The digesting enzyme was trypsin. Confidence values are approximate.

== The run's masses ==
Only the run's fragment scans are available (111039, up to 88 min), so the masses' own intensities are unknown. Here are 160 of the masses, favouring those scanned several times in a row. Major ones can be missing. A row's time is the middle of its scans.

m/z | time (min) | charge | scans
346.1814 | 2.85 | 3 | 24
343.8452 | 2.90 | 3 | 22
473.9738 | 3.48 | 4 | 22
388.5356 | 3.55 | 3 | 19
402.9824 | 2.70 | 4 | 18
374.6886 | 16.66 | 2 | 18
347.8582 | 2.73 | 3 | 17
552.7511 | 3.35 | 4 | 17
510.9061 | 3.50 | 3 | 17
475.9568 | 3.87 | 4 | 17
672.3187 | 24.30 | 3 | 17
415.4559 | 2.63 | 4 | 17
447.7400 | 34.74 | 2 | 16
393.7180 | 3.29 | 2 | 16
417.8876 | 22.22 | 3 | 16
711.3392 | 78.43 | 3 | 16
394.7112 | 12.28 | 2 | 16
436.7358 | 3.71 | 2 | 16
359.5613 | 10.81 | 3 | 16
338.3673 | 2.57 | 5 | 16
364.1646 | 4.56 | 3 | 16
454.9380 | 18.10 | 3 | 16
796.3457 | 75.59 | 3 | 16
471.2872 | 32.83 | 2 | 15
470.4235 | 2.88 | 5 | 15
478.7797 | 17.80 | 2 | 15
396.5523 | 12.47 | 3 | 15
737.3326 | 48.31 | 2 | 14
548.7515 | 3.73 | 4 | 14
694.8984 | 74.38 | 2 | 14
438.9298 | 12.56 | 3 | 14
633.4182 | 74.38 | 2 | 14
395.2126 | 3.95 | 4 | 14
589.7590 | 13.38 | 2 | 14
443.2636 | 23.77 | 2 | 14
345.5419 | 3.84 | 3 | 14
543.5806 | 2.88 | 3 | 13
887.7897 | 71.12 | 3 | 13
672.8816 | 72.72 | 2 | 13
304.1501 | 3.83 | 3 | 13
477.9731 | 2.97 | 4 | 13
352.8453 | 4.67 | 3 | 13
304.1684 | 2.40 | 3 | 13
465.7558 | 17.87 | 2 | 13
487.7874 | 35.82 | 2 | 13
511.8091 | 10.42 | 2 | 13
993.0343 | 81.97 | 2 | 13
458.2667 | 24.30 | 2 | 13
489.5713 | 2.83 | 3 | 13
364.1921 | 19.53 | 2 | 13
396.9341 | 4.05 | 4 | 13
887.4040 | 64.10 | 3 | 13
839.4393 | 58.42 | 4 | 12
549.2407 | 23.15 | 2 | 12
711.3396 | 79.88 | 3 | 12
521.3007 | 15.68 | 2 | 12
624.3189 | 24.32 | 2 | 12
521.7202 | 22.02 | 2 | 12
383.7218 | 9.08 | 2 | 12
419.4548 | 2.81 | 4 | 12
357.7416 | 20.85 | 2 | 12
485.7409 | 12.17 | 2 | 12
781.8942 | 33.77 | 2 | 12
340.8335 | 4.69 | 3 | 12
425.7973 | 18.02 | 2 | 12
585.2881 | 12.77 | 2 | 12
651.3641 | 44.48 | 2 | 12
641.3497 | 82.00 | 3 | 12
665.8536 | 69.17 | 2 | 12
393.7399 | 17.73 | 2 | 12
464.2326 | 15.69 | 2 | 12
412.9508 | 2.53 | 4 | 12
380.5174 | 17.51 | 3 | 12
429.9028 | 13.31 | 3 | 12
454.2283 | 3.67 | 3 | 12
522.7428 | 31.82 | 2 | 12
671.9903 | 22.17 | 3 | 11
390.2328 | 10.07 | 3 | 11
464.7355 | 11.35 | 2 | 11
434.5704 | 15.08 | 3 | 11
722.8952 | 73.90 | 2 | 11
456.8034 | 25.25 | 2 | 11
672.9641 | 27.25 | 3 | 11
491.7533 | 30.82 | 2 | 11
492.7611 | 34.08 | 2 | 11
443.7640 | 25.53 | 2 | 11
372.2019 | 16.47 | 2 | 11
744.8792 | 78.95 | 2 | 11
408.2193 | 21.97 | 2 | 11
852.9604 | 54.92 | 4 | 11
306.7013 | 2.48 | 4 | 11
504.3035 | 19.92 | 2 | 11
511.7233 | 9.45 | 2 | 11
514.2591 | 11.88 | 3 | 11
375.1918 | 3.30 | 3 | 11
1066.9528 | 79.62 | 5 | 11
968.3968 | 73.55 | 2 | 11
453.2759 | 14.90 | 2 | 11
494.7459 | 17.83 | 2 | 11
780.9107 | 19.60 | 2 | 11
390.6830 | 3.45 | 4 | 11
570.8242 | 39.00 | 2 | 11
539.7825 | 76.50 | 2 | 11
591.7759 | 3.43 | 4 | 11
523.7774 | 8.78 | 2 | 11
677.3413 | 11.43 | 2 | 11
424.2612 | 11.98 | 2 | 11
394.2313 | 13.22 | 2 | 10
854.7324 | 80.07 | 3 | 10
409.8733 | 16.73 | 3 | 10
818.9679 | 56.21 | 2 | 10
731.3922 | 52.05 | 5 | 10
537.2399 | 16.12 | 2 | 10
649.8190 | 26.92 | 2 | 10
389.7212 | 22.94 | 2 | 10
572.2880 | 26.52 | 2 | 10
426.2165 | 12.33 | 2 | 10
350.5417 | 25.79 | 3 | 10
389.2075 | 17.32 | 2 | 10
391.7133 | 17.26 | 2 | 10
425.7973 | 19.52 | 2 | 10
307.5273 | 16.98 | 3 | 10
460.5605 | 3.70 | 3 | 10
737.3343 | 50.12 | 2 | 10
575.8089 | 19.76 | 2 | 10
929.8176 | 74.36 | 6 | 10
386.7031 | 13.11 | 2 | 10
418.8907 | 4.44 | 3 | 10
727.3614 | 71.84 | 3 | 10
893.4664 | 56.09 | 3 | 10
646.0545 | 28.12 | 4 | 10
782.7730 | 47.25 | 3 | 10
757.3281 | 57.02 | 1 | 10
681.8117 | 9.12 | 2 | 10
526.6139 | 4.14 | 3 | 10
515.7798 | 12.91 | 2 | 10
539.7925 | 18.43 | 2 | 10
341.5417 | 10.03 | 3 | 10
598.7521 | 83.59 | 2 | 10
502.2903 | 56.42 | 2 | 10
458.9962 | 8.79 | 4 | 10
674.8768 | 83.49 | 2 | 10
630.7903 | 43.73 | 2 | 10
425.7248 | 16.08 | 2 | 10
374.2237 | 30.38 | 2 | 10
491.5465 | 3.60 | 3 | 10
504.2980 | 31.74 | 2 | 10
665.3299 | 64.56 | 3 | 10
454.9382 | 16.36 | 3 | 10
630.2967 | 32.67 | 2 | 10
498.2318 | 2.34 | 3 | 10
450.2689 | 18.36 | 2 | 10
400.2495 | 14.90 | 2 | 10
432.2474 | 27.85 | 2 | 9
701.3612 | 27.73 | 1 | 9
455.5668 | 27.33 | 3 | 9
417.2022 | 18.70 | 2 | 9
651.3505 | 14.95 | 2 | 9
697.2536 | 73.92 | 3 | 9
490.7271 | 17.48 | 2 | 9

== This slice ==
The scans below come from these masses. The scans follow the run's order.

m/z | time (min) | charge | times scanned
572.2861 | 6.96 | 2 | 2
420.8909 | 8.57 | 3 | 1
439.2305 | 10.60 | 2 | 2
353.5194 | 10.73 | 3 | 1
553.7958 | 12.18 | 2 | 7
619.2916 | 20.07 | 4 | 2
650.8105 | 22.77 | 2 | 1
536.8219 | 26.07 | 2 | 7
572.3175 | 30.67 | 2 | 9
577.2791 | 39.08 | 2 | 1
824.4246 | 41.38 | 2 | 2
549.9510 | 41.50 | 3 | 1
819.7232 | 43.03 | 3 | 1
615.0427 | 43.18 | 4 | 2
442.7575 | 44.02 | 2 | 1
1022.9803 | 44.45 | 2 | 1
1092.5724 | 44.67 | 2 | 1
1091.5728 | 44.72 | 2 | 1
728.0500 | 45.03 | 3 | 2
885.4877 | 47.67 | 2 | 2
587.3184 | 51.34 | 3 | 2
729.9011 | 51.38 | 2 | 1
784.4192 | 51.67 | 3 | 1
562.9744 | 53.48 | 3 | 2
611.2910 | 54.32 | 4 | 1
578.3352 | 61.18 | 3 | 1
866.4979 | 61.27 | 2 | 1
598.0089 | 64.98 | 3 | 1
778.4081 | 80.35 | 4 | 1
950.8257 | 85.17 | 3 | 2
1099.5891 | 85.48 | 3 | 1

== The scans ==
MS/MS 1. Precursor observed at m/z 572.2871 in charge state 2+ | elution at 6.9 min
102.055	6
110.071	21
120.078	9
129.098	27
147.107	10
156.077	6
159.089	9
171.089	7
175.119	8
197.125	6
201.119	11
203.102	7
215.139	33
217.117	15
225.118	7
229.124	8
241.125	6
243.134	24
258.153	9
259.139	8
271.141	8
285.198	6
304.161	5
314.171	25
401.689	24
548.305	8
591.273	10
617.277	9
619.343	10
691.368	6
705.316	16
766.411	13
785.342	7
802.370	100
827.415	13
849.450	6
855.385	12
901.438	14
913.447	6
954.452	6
Peak labels:
  102.055 a1
  175.119 y1
  215.139 a2
  243.134 b2
  304.161 y2
  401.689 y7²⁺
  591.273 y5
  705.316 y6
  785.342 y7-NH3
  802.370 y7
  901.438 y8
Peptide call: EIVPNSAEER
Match probability: 99%
Alternatives: none close

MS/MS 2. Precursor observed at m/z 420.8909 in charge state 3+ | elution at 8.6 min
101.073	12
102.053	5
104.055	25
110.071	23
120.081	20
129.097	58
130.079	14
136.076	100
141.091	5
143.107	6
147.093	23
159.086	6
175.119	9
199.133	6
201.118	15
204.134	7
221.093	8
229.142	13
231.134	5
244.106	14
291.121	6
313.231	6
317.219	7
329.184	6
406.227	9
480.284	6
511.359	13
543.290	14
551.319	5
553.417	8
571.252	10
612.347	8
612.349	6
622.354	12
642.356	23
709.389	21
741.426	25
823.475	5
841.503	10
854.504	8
Peak labels:
  110.071 imm H
  136.076 imm Y
  221.093 b2
  231.134 y2-NH3
  406.227 y4
  543.290 y5
  642.356 y6
  741.426 y7
  854.504 y8
Peptide call: YGADIVVHSATK
Match probability: 99%
Alternatives: none close

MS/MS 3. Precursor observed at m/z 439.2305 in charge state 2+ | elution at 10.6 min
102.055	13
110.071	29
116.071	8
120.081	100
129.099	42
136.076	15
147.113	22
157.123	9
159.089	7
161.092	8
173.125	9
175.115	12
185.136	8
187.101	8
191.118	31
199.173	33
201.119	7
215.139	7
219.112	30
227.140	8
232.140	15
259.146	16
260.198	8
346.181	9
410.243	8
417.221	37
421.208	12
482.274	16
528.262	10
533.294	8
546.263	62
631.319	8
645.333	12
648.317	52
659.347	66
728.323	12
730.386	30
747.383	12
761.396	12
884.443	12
Peak labels:
  102.055 imm E
  120.081 imm F
  191.118 a2
  219.112 b2
  346.181 y3
  417.221 y4
  546.263 y5
  659.347 y6
  730.386 y7
Peptide call: FAIEAGNR
Match probability: 99%
Alternatives: none close

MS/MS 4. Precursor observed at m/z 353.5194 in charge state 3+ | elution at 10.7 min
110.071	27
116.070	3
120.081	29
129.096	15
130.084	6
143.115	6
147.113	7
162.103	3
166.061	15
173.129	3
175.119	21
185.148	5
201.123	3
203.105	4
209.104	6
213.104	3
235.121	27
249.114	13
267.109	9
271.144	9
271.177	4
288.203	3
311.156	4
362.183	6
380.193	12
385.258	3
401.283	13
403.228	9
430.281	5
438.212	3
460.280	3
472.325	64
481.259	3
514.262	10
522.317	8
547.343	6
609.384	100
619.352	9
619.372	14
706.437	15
Peak labels:
  110.071 imm H
  120.081 imm F
  175.119 y1
  267.109 b2
  362.183 b3-H2O
  380.193 b3
  403.228 y3
  514.262 y4-NH3
Peptide call: EHLFQVER as its M+1 isotope
Match probability: 90%
Alternatives: none close

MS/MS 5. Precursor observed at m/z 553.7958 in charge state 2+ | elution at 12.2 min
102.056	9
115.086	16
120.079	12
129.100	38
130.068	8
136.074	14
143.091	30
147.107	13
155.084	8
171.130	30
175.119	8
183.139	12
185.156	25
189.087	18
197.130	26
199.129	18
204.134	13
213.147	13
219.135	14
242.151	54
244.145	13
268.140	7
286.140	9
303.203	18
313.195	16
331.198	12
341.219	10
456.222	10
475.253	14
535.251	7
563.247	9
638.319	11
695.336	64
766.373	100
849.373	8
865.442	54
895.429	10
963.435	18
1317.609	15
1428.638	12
Peak labels:
  115.086 a2
  136.074 imm Y
  204.134 y2
  242.151 b3
  303.203 y3
  341.219 b4
  475.253 y5
  638.319 y6
  695.336 y7
  766.373 y8
  865.442 y9
Peptide call: AAVVAGYGDVGK
Match probability: 99%
Alternatives: none close

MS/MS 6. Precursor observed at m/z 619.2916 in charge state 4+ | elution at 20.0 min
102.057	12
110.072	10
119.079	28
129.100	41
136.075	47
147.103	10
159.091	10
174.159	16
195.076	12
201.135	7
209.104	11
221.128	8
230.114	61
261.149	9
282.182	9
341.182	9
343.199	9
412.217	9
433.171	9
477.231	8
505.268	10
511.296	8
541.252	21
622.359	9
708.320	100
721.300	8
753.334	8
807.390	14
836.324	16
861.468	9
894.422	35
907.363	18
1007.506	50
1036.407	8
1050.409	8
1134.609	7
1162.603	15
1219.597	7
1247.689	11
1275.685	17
Peak labels:
  110.072 imm H
  136.075 imm Y
  209.104 b2
  230.114 y4-H2O²⁺
  282.182 int. PAL
  341.182 int. PDK
  412.217 int. DKPA
  477.231 y4
  541.252 b5
  622.359 int. PDKPAL
  721.300 y6
  753.334 b7
  836.324 y7
  907.363 y8
  1036.407 y9
  1134.609 a11
  1162.603 b11
  1247.689 a12
  1275.685 b12
Peptide call: HAFANPDKPALIYEADDESENK
Match probability: 90%
Alternatives: none close

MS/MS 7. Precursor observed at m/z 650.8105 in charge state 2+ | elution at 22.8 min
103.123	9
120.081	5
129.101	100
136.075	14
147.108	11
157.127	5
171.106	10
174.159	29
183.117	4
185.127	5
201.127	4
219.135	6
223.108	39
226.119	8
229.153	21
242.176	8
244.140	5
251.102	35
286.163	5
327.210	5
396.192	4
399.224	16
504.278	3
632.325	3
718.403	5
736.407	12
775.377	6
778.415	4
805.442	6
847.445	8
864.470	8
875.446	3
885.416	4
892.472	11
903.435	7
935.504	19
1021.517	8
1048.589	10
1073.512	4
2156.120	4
Peak labels:
  136.075 imm Y
  251.102 a2
  504.278 y4
  718.403 y6
  805.442 y7
  875.446 y8-NH3
  892.472 y8
  1021.517 y9
Peptide call: DYESSTLTEVR as its M+1 isotope
Match probability: 90%
Alternatives: none close

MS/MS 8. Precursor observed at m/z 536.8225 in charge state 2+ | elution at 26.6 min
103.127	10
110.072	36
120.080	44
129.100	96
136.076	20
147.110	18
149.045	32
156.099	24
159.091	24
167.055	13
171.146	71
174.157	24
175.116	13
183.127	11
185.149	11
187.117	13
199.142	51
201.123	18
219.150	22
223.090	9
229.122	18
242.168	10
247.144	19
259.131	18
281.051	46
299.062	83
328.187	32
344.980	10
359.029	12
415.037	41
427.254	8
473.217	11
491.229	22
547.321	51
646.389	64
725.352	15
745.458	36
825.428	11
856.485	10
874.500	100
Peak labels:
  171.146 a2
  175.116 y1
  199.142 b2
  328.187 b3
  427.254 b4
  547.321 y5
  646.389 y6
  745.458 y7
  856.485 y8-H2O
  874.500 y8
Peptide call: VVEVVGTLTR
Match probability: 99%
Alternatives: none close

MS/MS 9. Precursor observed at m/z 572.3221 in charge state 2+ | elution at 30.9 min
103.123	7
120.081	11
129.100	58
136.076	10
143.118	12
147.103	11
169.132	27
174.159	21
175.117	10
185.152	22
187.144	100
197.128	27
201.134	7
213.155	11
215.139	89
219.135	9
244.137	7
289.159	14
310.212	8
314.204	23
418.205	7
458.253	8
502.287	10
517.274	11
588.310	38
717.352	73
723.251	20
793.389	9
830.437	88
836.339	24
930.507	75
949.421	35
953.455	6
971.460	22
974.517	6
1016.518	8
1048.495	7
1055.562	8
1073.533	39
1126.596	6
Peak labels:
  175.117 y1
  187.144 a2
  197.128 b2-H2O
  215.139 b2
  289.159 y2
  314.204 b3
  418.205 y3
  517.274 y4
  588.310 y5
  717.352 y6
  830.437 y7
Peptide call: TLVIEAVENR
Match probability: 99%
Alternatives: none close

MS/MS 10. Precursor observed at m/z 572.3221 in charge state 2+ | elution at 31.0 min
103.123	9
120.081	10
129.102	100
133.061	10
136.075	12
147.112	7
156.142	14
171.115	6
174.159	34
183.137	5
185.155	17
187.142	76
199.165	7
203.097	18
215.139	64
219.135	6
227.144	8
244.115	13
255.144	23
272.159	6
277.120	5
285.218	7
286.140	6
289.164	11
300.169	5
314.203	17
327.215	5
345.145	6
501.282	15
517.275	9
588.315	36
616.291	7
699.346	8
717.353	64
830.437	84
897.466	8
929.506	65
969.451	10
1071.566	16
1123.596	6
Same precursor as scan 9 and at about the same time. The peaks in common include that scan's b2, b3, y2, y4, y5, y6 and y7.
Peak labels:
  187.142 a2
  215.139 b2
  289.164 y2
  314.203 b3
  517.275 y4
  588.315 y5
  699.346 y6-H2O
  717.353 y6
  830.437 y7
  929.506 y8
Peptide call: TLVIEAVENR
Match probability: 99%
Alternatives: none close

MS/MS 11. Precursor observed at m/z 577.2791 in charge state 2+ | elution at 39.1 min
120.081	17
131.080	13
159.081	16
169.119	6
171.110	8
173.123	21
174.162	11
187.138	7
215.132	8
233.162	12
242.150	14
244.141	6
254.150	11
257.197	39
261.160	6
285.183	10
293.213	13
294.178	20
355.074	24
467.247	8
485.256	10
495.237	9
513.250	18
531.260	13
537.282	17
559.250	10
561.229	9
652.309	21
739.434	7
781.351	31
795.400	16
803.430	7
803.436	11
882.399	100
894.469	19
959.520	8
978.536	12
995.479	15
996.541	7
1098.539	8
Peak labels:
  120.081 imm F
  131.080 a2
  254.150 b3-H2O
  294.178 y2
  537.282 y4
  652.309 y5
  781.351 y6
  882.399 y7
  995.479 y8
Peptide call: ASITEDGWFK
Match probability: 99%
Alternatives: none close

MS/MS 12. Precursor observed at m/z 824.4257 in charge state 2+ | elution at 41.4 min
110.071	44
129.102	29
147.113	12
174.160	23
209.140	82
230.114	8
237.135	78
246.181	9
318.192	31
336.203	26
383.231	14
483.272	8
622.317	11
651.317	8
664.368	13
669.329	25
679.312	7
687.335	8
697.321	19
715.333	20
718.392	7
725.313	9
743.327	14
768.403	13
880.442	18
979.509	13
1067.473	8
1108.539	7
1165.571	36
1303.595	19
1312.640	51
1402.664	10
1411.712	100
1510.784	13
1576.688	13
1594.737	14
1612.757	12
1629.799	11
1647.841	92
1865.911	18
Peak labels:
  110.071 imm H
  129.102 y1-H2O
  147.113 y1
  209.140 a2
  237.135 b2
  246.181 y2
  318.192 b3-H2O
  336.203 b3
  483.272 b4
  664.368 y6
  669.329 b6
  768.403 b7
  880.442 y8
  979.509 y9
  1165.571 y11
  1303.595 b12
  1312.640 y12
  1402.664 b13
  1411.712 y13
  1510.784 y14
  1647.841 parent
Peptide call: HVVFGEVSEGFDVVK
Match probability: 99%
Alternatives: none close

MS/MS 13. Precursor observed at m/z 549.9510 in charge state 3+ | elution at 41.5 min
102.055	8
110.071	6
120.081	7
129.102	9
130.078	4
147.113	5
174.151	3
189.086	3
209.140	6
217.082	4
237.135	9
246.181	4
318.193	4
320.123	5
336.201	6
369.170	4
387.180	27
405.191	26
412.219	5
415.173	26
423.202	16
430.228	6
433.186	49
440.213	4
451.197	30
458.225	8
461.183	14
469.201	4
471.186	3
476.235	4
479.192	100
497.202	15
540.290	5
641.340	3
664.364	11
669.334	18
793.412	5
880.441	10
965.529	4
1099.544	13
The same neutral mass as scan 12, in a different charge state and at about the same time. The peaks in common include scan 12's b2, b3, b6, y1, y2, y6 and y8.
Peak labels:
  102.055 imm E
  110.071 imm H
  120.081 imm F
  129.102 y1-H2O
  147.113 y1
  209.140 a2
  237.135 b2
  246.181 y2
  318.193 b3-H2O
  336.201 b3
  540.290 b5
  641.340 a6
  664.364 y6
  669.334 b6
  793.412 y7
  880.441 y8
Peptide call: HVVFGEVSEGFDVVK
Match probability: 99%
Alternatives: none close

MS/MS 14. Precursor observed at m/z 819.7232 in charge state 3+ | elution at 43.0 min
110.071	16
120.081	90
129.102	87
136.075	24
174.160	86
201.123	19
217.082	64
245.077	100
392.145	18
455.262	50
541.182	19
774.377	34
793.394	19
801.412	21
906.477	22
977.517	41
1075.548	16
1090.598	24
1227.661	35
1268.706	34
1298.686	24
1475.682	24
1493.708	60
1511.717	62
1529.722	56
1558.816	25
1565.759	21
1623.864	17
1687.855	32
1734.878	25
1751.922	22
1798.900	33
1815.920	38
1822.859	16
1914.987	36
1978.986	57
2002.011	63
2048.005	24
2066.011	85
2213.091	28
Peak labels:
  110.071 imm H
  120.081 imm F
  129.102 y1-H2O
  136.075 imm Y
  217.082 a2
  245.077 b2
  392.145 b3
  455.262 y4
  793.394 y7
  906.477 y8
  977.517 y9
  1090.598 y10
  1227.661 y11
  1298.686 y12
  1558.816 y14
  1623.864 y15-CH4SO
  1687.855 y15
  1751.922 y16-CH4SO
  1798.900 y16-NH3
  1815.920 y16
  1914.987 y17-CH4SO
  1978.986 y17
  2002.011 y18-CH4SO
  2048.005 y18-H2O
  2066.011 y18
  2213.091 y19
Peptide call: DEFSYQEM[Oxidation]IAHLALNSHPNPK
Match probability: 99%
Alternatives: none close

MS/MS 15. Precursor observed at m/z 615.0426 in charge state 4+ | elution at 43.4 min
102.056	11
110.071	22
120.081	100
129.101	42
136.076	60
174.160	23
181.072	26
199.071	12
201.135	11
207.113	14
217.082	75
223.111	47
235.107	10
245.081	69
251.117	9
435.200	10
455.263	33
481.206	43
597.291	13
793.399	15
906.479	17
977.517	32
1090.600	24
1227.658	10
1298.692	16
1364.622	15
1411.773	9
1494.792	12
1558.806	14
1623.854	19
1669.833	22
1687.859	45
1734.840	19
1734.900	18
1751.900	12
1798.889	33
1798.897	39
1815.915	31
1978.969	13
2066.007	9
The same neutral mass as scan 14, at another charge and at about the same time. Recurring here: that scan's y10, y11, y12, y14, y15, y16, y17 and y18.
Peak labels:
  102.056 imm E
  110.071 imm H
  120.081 imm F
  129.101 y1-H2O
  136.076 imm Y
  207.113 int. FS-CO
  217.082 a2
  235.107 int. FS
  245.081 b2
  455.263 y4
  793.399 y7
  906.479 y8
  977.517 y9
  1090.600 y10
  1227.658 y11
  1298.692 y12
  1411.773 y13
  1558.806 y14
  1623.854 y15-CH4SO
  1669.833 y15-H2O
  1687.859 y15
  1798.889 y16-NH3
  1815.915 y16
  1978.969 y17
  2066.007 y18
Peptide call: DEFSYQEM[Oxidation]IAHLALNSHPNPK
Match probability: 99%
Alternatives: none close

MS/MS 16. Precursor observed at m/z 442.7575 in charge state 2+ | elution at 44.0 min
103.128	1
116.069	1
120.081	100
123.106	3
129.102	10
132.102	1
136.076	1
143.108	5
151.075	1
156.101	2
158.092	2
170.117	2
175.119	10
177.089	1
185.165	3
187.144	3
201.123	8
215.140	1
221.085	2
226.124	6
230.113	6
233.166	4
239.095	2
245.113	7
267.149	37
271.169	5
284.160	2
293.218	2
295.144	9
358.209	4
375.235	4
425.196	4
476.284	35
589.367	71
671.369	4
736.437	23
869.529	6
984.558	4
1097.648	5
Peak labels:
  120.081 imm F
  158.092 y1-NH3
  175.119 y1
  187.144 int. IT-CO
  201.123 int. SL
  215.140 int. IT
  267.149 a2
  295.144 b2
  358.209 y3-NH3
  375.235 y3
  476.284 y4
  589.367 y5
  736.437 y6
Peptide call: FFITSLR as its M+1 isotope
Match probability: 99%
Alternatives: none close

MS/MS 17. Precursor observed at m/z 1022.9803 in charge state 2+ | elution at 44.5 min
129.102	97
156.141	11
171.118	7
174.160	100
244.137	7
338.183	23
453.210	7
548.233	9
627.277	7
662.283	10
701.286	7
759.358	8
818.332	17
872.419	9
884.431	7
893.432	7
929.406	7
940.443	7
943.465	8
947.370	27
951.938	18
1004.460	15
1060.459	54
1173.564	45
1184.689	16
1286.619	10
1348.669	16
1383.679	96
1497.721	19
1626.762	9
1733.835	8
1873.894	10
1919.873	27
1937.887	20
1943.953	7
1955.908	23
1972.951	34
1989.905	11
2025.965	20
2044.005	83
Peak labels:
  338.183 y2
  453.210 y3
  548.233 b5
  662.283 b6
  818.332 y6
  872.419 b8
  929.406 y15-NH3²⁺
  947.370 y7
  1060.459 y8
  1286.619 y10
  1383.679 y11
  1497.721 y12
  1626.762 y13
Peptide call: IGTM[Oxidation]ENPIIIESYDDYR
Match probability: 99%
Alternatives: none close

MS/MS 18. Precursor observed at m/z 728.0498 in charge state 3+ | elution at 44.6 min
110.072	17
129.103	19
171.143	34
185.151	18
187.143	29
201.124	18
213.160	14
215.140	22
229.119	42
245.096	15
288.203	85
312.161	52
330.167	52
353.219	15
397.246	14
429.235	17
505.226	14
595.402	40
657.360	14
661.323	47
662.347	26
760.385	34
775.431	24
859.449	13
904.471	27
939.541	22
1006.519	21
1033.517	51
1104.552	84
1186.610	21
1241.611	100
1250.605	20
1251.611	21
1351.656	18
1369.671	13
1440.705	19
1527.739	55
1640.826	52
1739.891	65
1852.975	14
Peak labels:
  110.072 imm H
  187.143 int. TI-CO
  201.124 a2
  213.160 int. IV
  215.140 int. TI
  229.119 b2
  288.203 y2
  330.167 b3
  429.235 int. DTIV
  662.347 y6
  775.431 y7
  904.471 y8
  1033.517 y9
  1104.552 y10
  1241.611 y11
  1351.656 y12-H2O
  1369.671 y12
  1440.705 y13
  1527.739 y14
  1640.826 y15
  1739.891 y16
  1852.975 y17
Peptide call: IDTIVISAQHAEEISTADLR
Match probability: 99%
Alternatives: none close

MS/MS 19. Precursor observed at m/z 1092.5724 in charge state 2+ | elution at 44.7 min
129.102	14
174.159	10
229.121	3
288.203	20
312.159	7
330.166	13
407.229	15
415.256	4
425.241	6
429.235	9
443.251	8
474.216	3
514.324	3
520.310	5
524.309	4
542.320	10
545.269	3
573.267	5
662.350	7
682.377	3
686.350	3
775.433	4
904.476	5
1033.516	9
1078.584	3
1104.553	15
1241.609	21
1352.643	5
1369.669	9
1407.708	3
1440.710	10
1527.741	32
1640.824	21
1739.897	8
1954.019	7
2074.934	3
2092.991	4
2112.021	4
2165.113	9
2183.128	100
Peak labels:
  229.121 b2
  288.203 y2
  312.159 b3-H2O
  330.166 b3
  415.256 a4
  425.241 b4-H2O
  429.235 int. DTIV
  443.251 b4
  514.324 a5
  524.309 b5-H2O
  542.320 b5
  662.350 y6
  775.433 y7
  904.476 y8
  1033.516 y9
  1078.584 b10
  1104.553 y10
  1241.609 y11
  1352.643 y12-NH3
  1369.669 y12
  1407.708 b13
  1440.710 y13
  1527.741 y14
  1640.824 y15
  1739.897 y16
  1954.019 y18
Peptide call: IDTIVISAQHAEEISTADLR as its M+2 isotope
Match probability: 99%
Alternatives: none close

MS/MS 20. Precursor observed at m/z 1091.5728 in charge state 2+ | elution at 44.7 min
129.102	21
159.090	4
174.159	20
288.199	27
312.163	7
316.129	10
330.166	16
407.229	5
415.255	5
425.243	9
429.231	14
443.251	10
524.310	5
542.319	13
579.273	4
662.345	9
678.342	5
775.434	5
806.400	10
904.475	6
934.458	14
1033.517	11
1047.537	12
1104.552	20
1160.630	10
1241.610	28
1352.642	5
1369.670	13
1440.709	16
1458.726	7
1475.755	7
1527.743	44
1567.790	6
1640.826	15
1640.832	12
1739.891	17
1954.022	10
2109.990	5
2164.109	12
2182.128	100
The same neutral mass as scan 18, in a different charge state and at about the same time. Recurring here: that scan's y9, y10, y11, y12, y13, y14, y15 and y16.
Peak labels:
  288.199 y2
  330.166 b3
  415.255 a4
  425.243 b4-H2O
  443.251 b4
  524.310 b5-H2O
  542.319 b5
  662.345 y6
  775.434 y7
  904.475 y8
  1033.517 y9
  1104.552 y10
  1241.610 y11
  1352.642 y12-NH3
  1369.670 y12
  1440.709 y13
  1527.743 y14
  1640.826 y15
  1739.891 y16
  1954.022 y18
  2182.128 parent
Peptide call: IDTIVISAQHAEEISTADLR
Match probability: 99%
Alternatives: none close

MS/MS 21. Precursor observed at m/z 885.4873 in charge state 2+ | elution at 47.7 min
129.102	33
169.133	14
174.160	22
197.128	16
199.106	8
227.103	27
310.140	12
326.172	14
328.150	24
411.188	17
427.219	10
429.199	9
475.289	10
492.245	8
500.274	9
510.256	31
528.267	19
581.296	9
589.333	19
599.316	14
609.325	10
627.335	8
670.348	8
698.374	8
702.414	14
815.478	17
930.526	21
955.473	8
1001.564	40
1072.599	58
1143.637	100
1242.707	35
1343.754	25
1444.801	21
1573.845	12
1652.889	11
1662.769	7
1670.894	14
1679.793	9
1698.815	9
Peak labels:
  129.102 y1-H2O
  169.133 a2
  197.128 b2
  199.106 int. PE-CO
  227.103 int. PE
  310.140 int. PET-H2O
  326.172 b3
  328.150 int. PET
  427.219 b4
  429.199 int. PETT
  475.289 y4
  500.274 a5
  510.256 b5-H2O
  528.267 b5
  589.333 y5
  609.325 b6-H2O
  627.335 b6
  698.374 b7
  702.414 y6
  930.526 y8
  955.473 b10
  1001.564 y9
  1072.599 y10
  1143.637 y11
  1242.707 y12
  1343.754 y13
  1444.801 y14
  1573.845 y15
  1652.889 y16-H2O
  1670.894 y16
Peptide call: VPETTVAAADLLNTNIK
Match probability: 99%
Alternatives: none close

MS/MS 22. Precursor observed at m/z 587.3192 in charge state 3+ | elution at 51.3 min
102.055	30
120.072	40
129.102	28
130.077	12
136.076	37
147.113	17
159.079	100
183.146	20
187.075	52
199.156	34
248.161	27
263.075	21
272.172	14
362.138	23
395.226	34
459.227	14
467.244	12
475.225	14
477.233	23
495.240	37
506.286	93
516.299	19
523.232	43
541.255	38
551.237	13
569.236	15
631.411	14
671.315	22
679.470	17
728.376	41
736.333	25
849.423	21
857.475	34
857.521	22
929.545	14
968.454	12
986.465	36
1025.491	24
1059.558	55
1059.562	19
Peak labels:
  272.172 y2
  506.286 y4
  736.333 y6
  849.423 y7
  1059.558 y9
Peptide call: ILDM[Oxidation]VLPLIDDPHPR
Match probability: 80%
Alternatives: ILEM[Oxidation]VVPLIDDPHPR (prob. 10%)
Another sequence also explains some of the peaks.

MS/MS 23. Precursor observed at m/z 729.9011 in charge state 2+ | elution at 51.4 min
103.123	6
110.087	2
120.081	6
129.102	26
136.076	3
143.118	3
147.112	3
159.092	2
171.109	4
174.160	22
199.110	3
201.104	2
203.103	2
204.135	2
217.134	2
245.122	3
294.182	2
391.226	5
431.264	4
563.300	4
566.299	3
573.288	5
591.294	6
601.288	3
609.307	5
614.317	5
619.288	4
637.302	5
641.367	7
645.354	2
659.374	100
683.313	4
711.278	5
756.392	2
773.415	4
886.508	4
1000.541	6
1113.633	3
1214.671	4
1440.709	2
Peak labels:
  120.081 imm F
  129.102 y1-H2O
  147.112 y1
  204.135 y2
  217.134 a2
  431.264 y5
  645.354 y7
  756.392 y8-NH3
  773.415 y8
  886.508 y9
  1000.541 y10
  1113.633 y11
  1214.671 y12
Peptide call: FPTLNIQVDGGLGK
Match probability: 90%
Alternatives: none close

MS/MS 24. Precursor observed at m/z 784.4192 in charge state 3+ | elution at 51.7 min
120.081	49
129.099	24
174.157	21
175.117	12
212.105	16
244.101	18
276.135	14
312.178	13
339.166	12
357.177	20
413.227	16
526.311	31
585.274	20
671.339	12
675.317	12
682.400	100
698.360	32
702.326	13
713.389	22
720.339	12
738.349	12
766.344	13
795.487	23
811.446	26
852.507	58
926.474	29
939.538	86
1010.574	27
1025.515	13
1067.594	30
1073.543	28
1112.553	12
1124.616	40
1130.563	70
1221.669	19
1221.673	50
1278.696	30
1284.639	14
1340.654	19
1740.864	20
Peak labels:
  120.081 imm F
  175.117 y1
  212.105 int. GPG
  276.135 b2
  312.178 y2
  413.227 y3
  526.311 y4
  585.274 b5
  671.339 b13²⁺
  682.400 y6
  698.360 b6
  713.389 y15²⁺
  795.487 y7
  811.446 b7
  852.507 y8
  926.474 b8
  939.538 y9
  1010.574 y10
  1067.594 y11
  1073.543 b9
  1112.553 b10-H2O
  1124.616 y12
  1130.563 b10
  1221.669 y13
  1278.696 y14
  1284.639 b12
Peptide call: FQATHILDFGPGGASGLGVLTHR
Match probability: 90%
Alternatives: none close

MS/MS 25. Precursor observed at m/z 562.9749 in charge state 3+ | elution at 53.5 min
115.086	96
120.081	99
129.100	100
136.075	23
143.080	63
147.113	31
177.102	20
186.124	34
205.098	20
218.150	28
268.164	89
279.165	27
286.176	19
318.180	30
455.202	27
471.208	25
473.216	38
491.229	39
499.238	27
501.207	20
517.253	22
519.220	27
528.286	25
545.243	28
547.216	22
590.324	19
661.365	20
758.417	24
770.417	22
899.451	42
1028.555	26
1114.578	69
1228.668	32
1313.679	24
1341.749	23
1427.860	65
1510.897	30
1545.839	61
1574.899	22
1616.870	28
Peak labels:
  115.086 a2
  120.081 imm F
  136.075 imm Y
  143.080 b2
  147.113 y1
  218.150 y2
  318.180 int. GFL
  528.286 y4
  770.417 y6
  899.451 y7
  1114.578 y9
Peptide call: AAGFLLSKELEYFAK
Match probability: 99%
Alternatives: none close

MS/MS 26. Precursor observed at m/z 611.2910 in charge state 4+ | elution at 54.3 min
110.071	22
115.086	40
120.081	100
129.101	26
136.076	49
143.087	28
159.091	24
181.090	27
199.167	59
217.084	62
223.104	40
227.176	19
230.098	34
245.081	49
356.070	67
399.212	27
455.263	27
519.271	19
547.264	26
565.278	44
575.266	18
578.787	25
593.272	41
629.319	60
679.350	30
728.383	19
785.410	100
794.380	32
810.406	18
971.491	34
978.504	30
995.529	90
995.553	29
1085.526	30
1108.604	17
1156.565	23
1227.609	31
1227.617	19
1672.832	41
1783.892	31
Relative to scan 15, this peptide measures about 15.01 Da lighter. Recurring here: scan 15's b2 and y4. Moved by the same mass: that scan's y15 to 1672.832.
Peak labels:
  110.071 imm H
  120.081 imm F
  129.101 y1-H2O
  136.076 imm Y
  217.084 a2
  245.081 b2
  455.263 y4
  679.350 y6
  794.380 y7
  978.504 y9
  1672.832 y15
  1783.892 y16-NH3
Peptide call: DEFSYQEMIAHLALN[Deamidated]SHPNPK
Match probability: 90%
Alternatives: none close

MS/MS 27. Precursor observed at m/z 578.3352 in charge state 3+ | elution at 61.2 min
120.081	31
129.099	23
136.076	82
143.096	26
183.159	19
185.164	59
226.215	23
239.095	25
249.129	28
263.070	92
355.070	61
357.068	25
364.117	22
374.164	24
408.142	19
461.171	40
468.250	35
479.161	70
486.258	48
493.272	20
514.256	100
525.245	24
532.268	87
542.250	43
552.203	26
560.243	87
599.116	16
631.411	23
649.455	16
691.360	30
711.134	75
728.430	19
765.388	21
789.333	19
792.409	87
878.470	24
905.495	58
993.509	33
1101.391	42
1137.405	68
Peak labels:
  136.076 imm Y
  185.164 a2
  691.360 y6
  728.430 b7
  792.409 y7
  905.495 y8
Peptide call: LVAAPLYVITTQSLDK as its M+1 isotope
Match probability: 80%
Alternatives: none close

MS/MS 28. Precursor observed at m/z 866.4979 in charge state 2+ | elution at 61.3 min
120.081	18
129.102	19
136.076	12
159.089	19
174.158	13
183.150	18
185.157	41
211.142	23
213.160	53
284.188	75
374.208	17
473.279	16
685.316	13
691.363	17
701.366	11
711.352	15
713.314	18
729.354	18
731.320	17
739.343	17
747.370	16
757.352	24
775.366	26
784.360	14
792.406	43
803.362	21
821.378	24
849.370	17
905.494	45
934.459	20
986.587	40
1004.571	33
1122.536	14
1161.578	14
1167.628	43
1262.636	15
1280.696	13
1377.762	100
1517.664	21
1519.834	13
Peak labels:
  129.102 y1-H2O
  136.076 imm Y
  213.160 b2
  374.208 int. PLY
  473.279 int. PLYV
  691.363 y6
  792.406 y7
  905.494 y8
  1004.571 y9
  1167.628 y10
  1280.696 y11
  1377.762 y12
  1519.834 y14
Peptide call: LVAAPLYVITTQSLDK
Match probability: 99%
Alternatives: none close

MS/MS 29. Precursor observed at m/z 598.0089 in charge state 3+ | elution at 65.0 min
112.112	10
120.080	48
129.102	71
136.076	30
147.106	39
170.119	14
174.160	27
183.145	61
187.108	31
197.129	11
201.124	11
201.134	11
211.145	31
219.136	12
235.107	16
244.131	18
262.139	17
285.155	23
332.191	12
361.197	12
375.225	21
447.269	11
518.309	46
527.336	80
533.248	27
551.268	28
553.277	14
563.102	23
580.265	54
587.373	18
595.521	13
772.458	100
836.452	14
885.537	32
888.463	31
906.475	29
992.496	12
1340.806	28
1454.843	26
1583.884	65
Peak labels:
  120.080 imm F
  129.102 y1-H2O
  244.131 y2-H2O
  262.139 y2
  285.155 int. GQV
  375.225 y3
  587.373 y5
  772.458 y7
  885.537 y8
  888.463 b8-H2O
  906.475 b8
Peptide call: EFKPFGSLIGQVILDK as its M+1 isotope
Match probability: 90%
Alternatives: none close

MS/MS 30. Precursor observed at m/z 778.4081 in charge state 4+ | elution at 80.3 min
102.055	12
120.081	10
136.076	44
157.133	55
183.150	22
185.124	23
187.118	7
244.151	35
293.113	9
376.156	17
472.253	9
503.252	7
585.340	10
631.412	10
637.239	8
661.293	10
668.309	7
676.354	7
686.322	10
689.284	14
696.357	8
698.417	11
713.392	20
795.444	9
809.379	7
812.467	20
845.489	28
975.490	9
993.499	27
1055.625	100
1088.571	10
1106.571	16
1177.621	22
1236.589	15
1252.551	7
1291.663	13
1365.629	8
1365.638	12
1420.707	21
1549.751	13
Peak labels:
  102.055 imm E
  120.081 imm F
  136.076 imm Y
  157.133 a2
  293.113 int. EY
  472.253 int. PIFN
  585.340 int. PIFNL
  698.417 y6
  845.489 y7
  975.490 b10-H2O
  993.499 b10
  1055.625 y9
  1088.571 b11-H2O
  1177.621 b12
  1291.663 b13
  1420.707 b14
  1549.751 b15
Peptide call: AILDAIHDGSLANEEYETLPIFNLQVPK
Match probability: 90%
Alternatives: none close

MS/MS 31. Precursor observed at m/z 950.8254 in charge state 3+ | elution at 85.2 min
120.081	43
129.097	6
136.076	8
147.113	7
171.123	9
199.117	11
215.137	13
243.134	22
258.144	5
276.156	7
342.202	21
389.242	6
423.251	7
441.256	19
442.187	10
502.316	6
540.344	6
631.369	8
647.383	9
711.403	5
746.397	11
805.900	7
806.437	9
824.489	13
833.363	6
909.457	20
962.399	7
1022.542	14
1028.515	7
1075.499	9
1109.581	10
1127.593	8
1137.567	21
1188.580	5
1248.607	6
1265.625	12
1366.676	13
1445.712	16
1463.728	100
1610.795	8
Peak labels:
  120.081 imm F
  136.076 imm Y
  147.113 y1
  215.137 a2
  243.134 b2
  258.144 y2-H2O
  276.156 y2
  342.202 b3
  389.242 y3
  540.344 b5
  631.369 y5
  711.403 b7
  746.397 y6
  805.900 y13²⁺
  824.489 b8
  909.457 y7
  1022.542 y8
  1109.581 b11-H2O
  1127.593 b11
  1137.567 y9
  1248.607 y10-NH3
  1265.625 y10
  1366.676 y11
  1445.712 y12-H2O
  1463.728 y12
  1610.795 y13
Peptide call: ELVVVGNISSELFPTQDLYDELIEK
Match probability: 98%
Alternatives: none close

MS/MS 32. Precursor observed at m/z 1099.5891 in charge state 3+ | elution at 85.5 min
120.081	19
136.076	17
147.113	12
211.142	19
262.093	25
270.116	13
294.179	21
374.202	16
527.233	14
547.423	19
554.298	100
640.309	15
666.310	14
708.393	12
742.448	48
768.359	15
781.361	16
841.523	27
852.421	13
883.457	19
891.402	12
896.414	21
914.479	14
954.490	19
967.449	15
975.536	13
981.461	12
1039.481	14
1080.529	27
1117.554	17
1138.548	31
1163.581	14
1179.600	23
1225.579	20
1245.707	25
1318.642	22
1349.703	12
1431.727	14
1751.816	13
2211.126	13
Peak labels:
  120.081 imm F
  136.076 imm Y
  147.113 y1
  640.309 b5
  742.448 y7
  768.359 b7
  841.523 y8
  896.414 b8
  1163.581 b11
  1245.707 y12
Peptide call: AYEYLGAQPGLPEITLATYFGTVVPNLSAIK
Match probability: 90%
Alternatives: none close

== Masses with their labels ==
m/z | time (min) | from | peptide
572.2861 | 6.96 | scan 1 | EIVPNSAEER
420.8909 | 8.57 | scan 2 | YGADIVVHSATK
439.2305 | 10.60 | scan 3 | FAIEAGNR
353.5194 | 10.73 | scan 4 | EHLFQVER as its M+1 isotope
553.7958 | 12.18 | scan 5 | AAVVAGYGDVGK
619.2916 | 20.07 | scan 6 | HAFANPDKPALIYEADDESENK
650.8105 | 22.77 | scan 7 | DYESSTLTEVR as its M+1 isotope
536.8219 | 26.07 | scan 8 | VVEVVGTLTR
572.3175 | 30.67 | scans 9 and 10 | TLVIEAVENR
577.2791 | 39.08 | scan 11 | ASITEDGWFK
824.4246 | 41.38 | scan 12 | HVVFGEVSEGFDVVK
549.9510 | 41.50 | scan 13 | HVVFGEVSEGFDVVK
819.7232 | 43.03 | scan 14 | DEFSYQEM[Oxidation]IAHLALNSHPNPK
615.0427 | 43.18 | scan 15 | DEFSYQEM[Oxidation]IAHLALNSHPNPK
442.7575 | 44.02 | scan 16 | FFITSLR as its M+1 isotope
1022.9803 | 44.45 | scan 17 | IGTM[Oxidation]ENPIIIESYDDYR
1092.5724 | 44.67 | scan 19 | IDTIVISAQHAEEISTADLR as its M+2 isotope
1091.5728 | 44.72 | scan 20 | IDTIVISAQHAEEISTADLR
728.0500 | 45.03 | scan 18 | IDTIVISAQHAEEISTADLR
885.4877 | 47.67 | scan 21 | VPETTVAAADLLNTNIK
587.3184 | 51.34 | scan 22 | ILDM[Oxidation]VLPLIDDPHPR (uncertain)
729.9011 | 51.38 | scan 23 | FPTLNIQVDGGLGK
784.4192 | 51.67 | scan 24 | FQATHILDFGPGGASGLGVLTHR
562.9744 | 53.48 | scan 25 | AAGFLLSKELEYFAK
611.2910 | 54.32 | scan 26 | DEFSYQEMIAHLALN[Deamidated]SHPNPK
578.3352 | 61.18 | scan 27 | LVAAPLYVITTQSLDK as its M+1 isotope (uncertain)
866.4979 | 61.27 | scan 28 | LVAAPLYVITTQSLDK
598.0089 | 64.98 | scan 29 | EFKPFGSLIGQVILDK as its M+1 isotope
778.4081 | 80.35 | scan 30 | AILDAIHDGSLANEEYETLPIFNLQVPK
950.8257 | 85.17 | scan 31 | ELVVVGNISSELFPTQDLYDELIEK
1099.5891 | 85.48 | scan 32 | AYEYLGAQPGLPEITLATYFGTVVPNLSAIK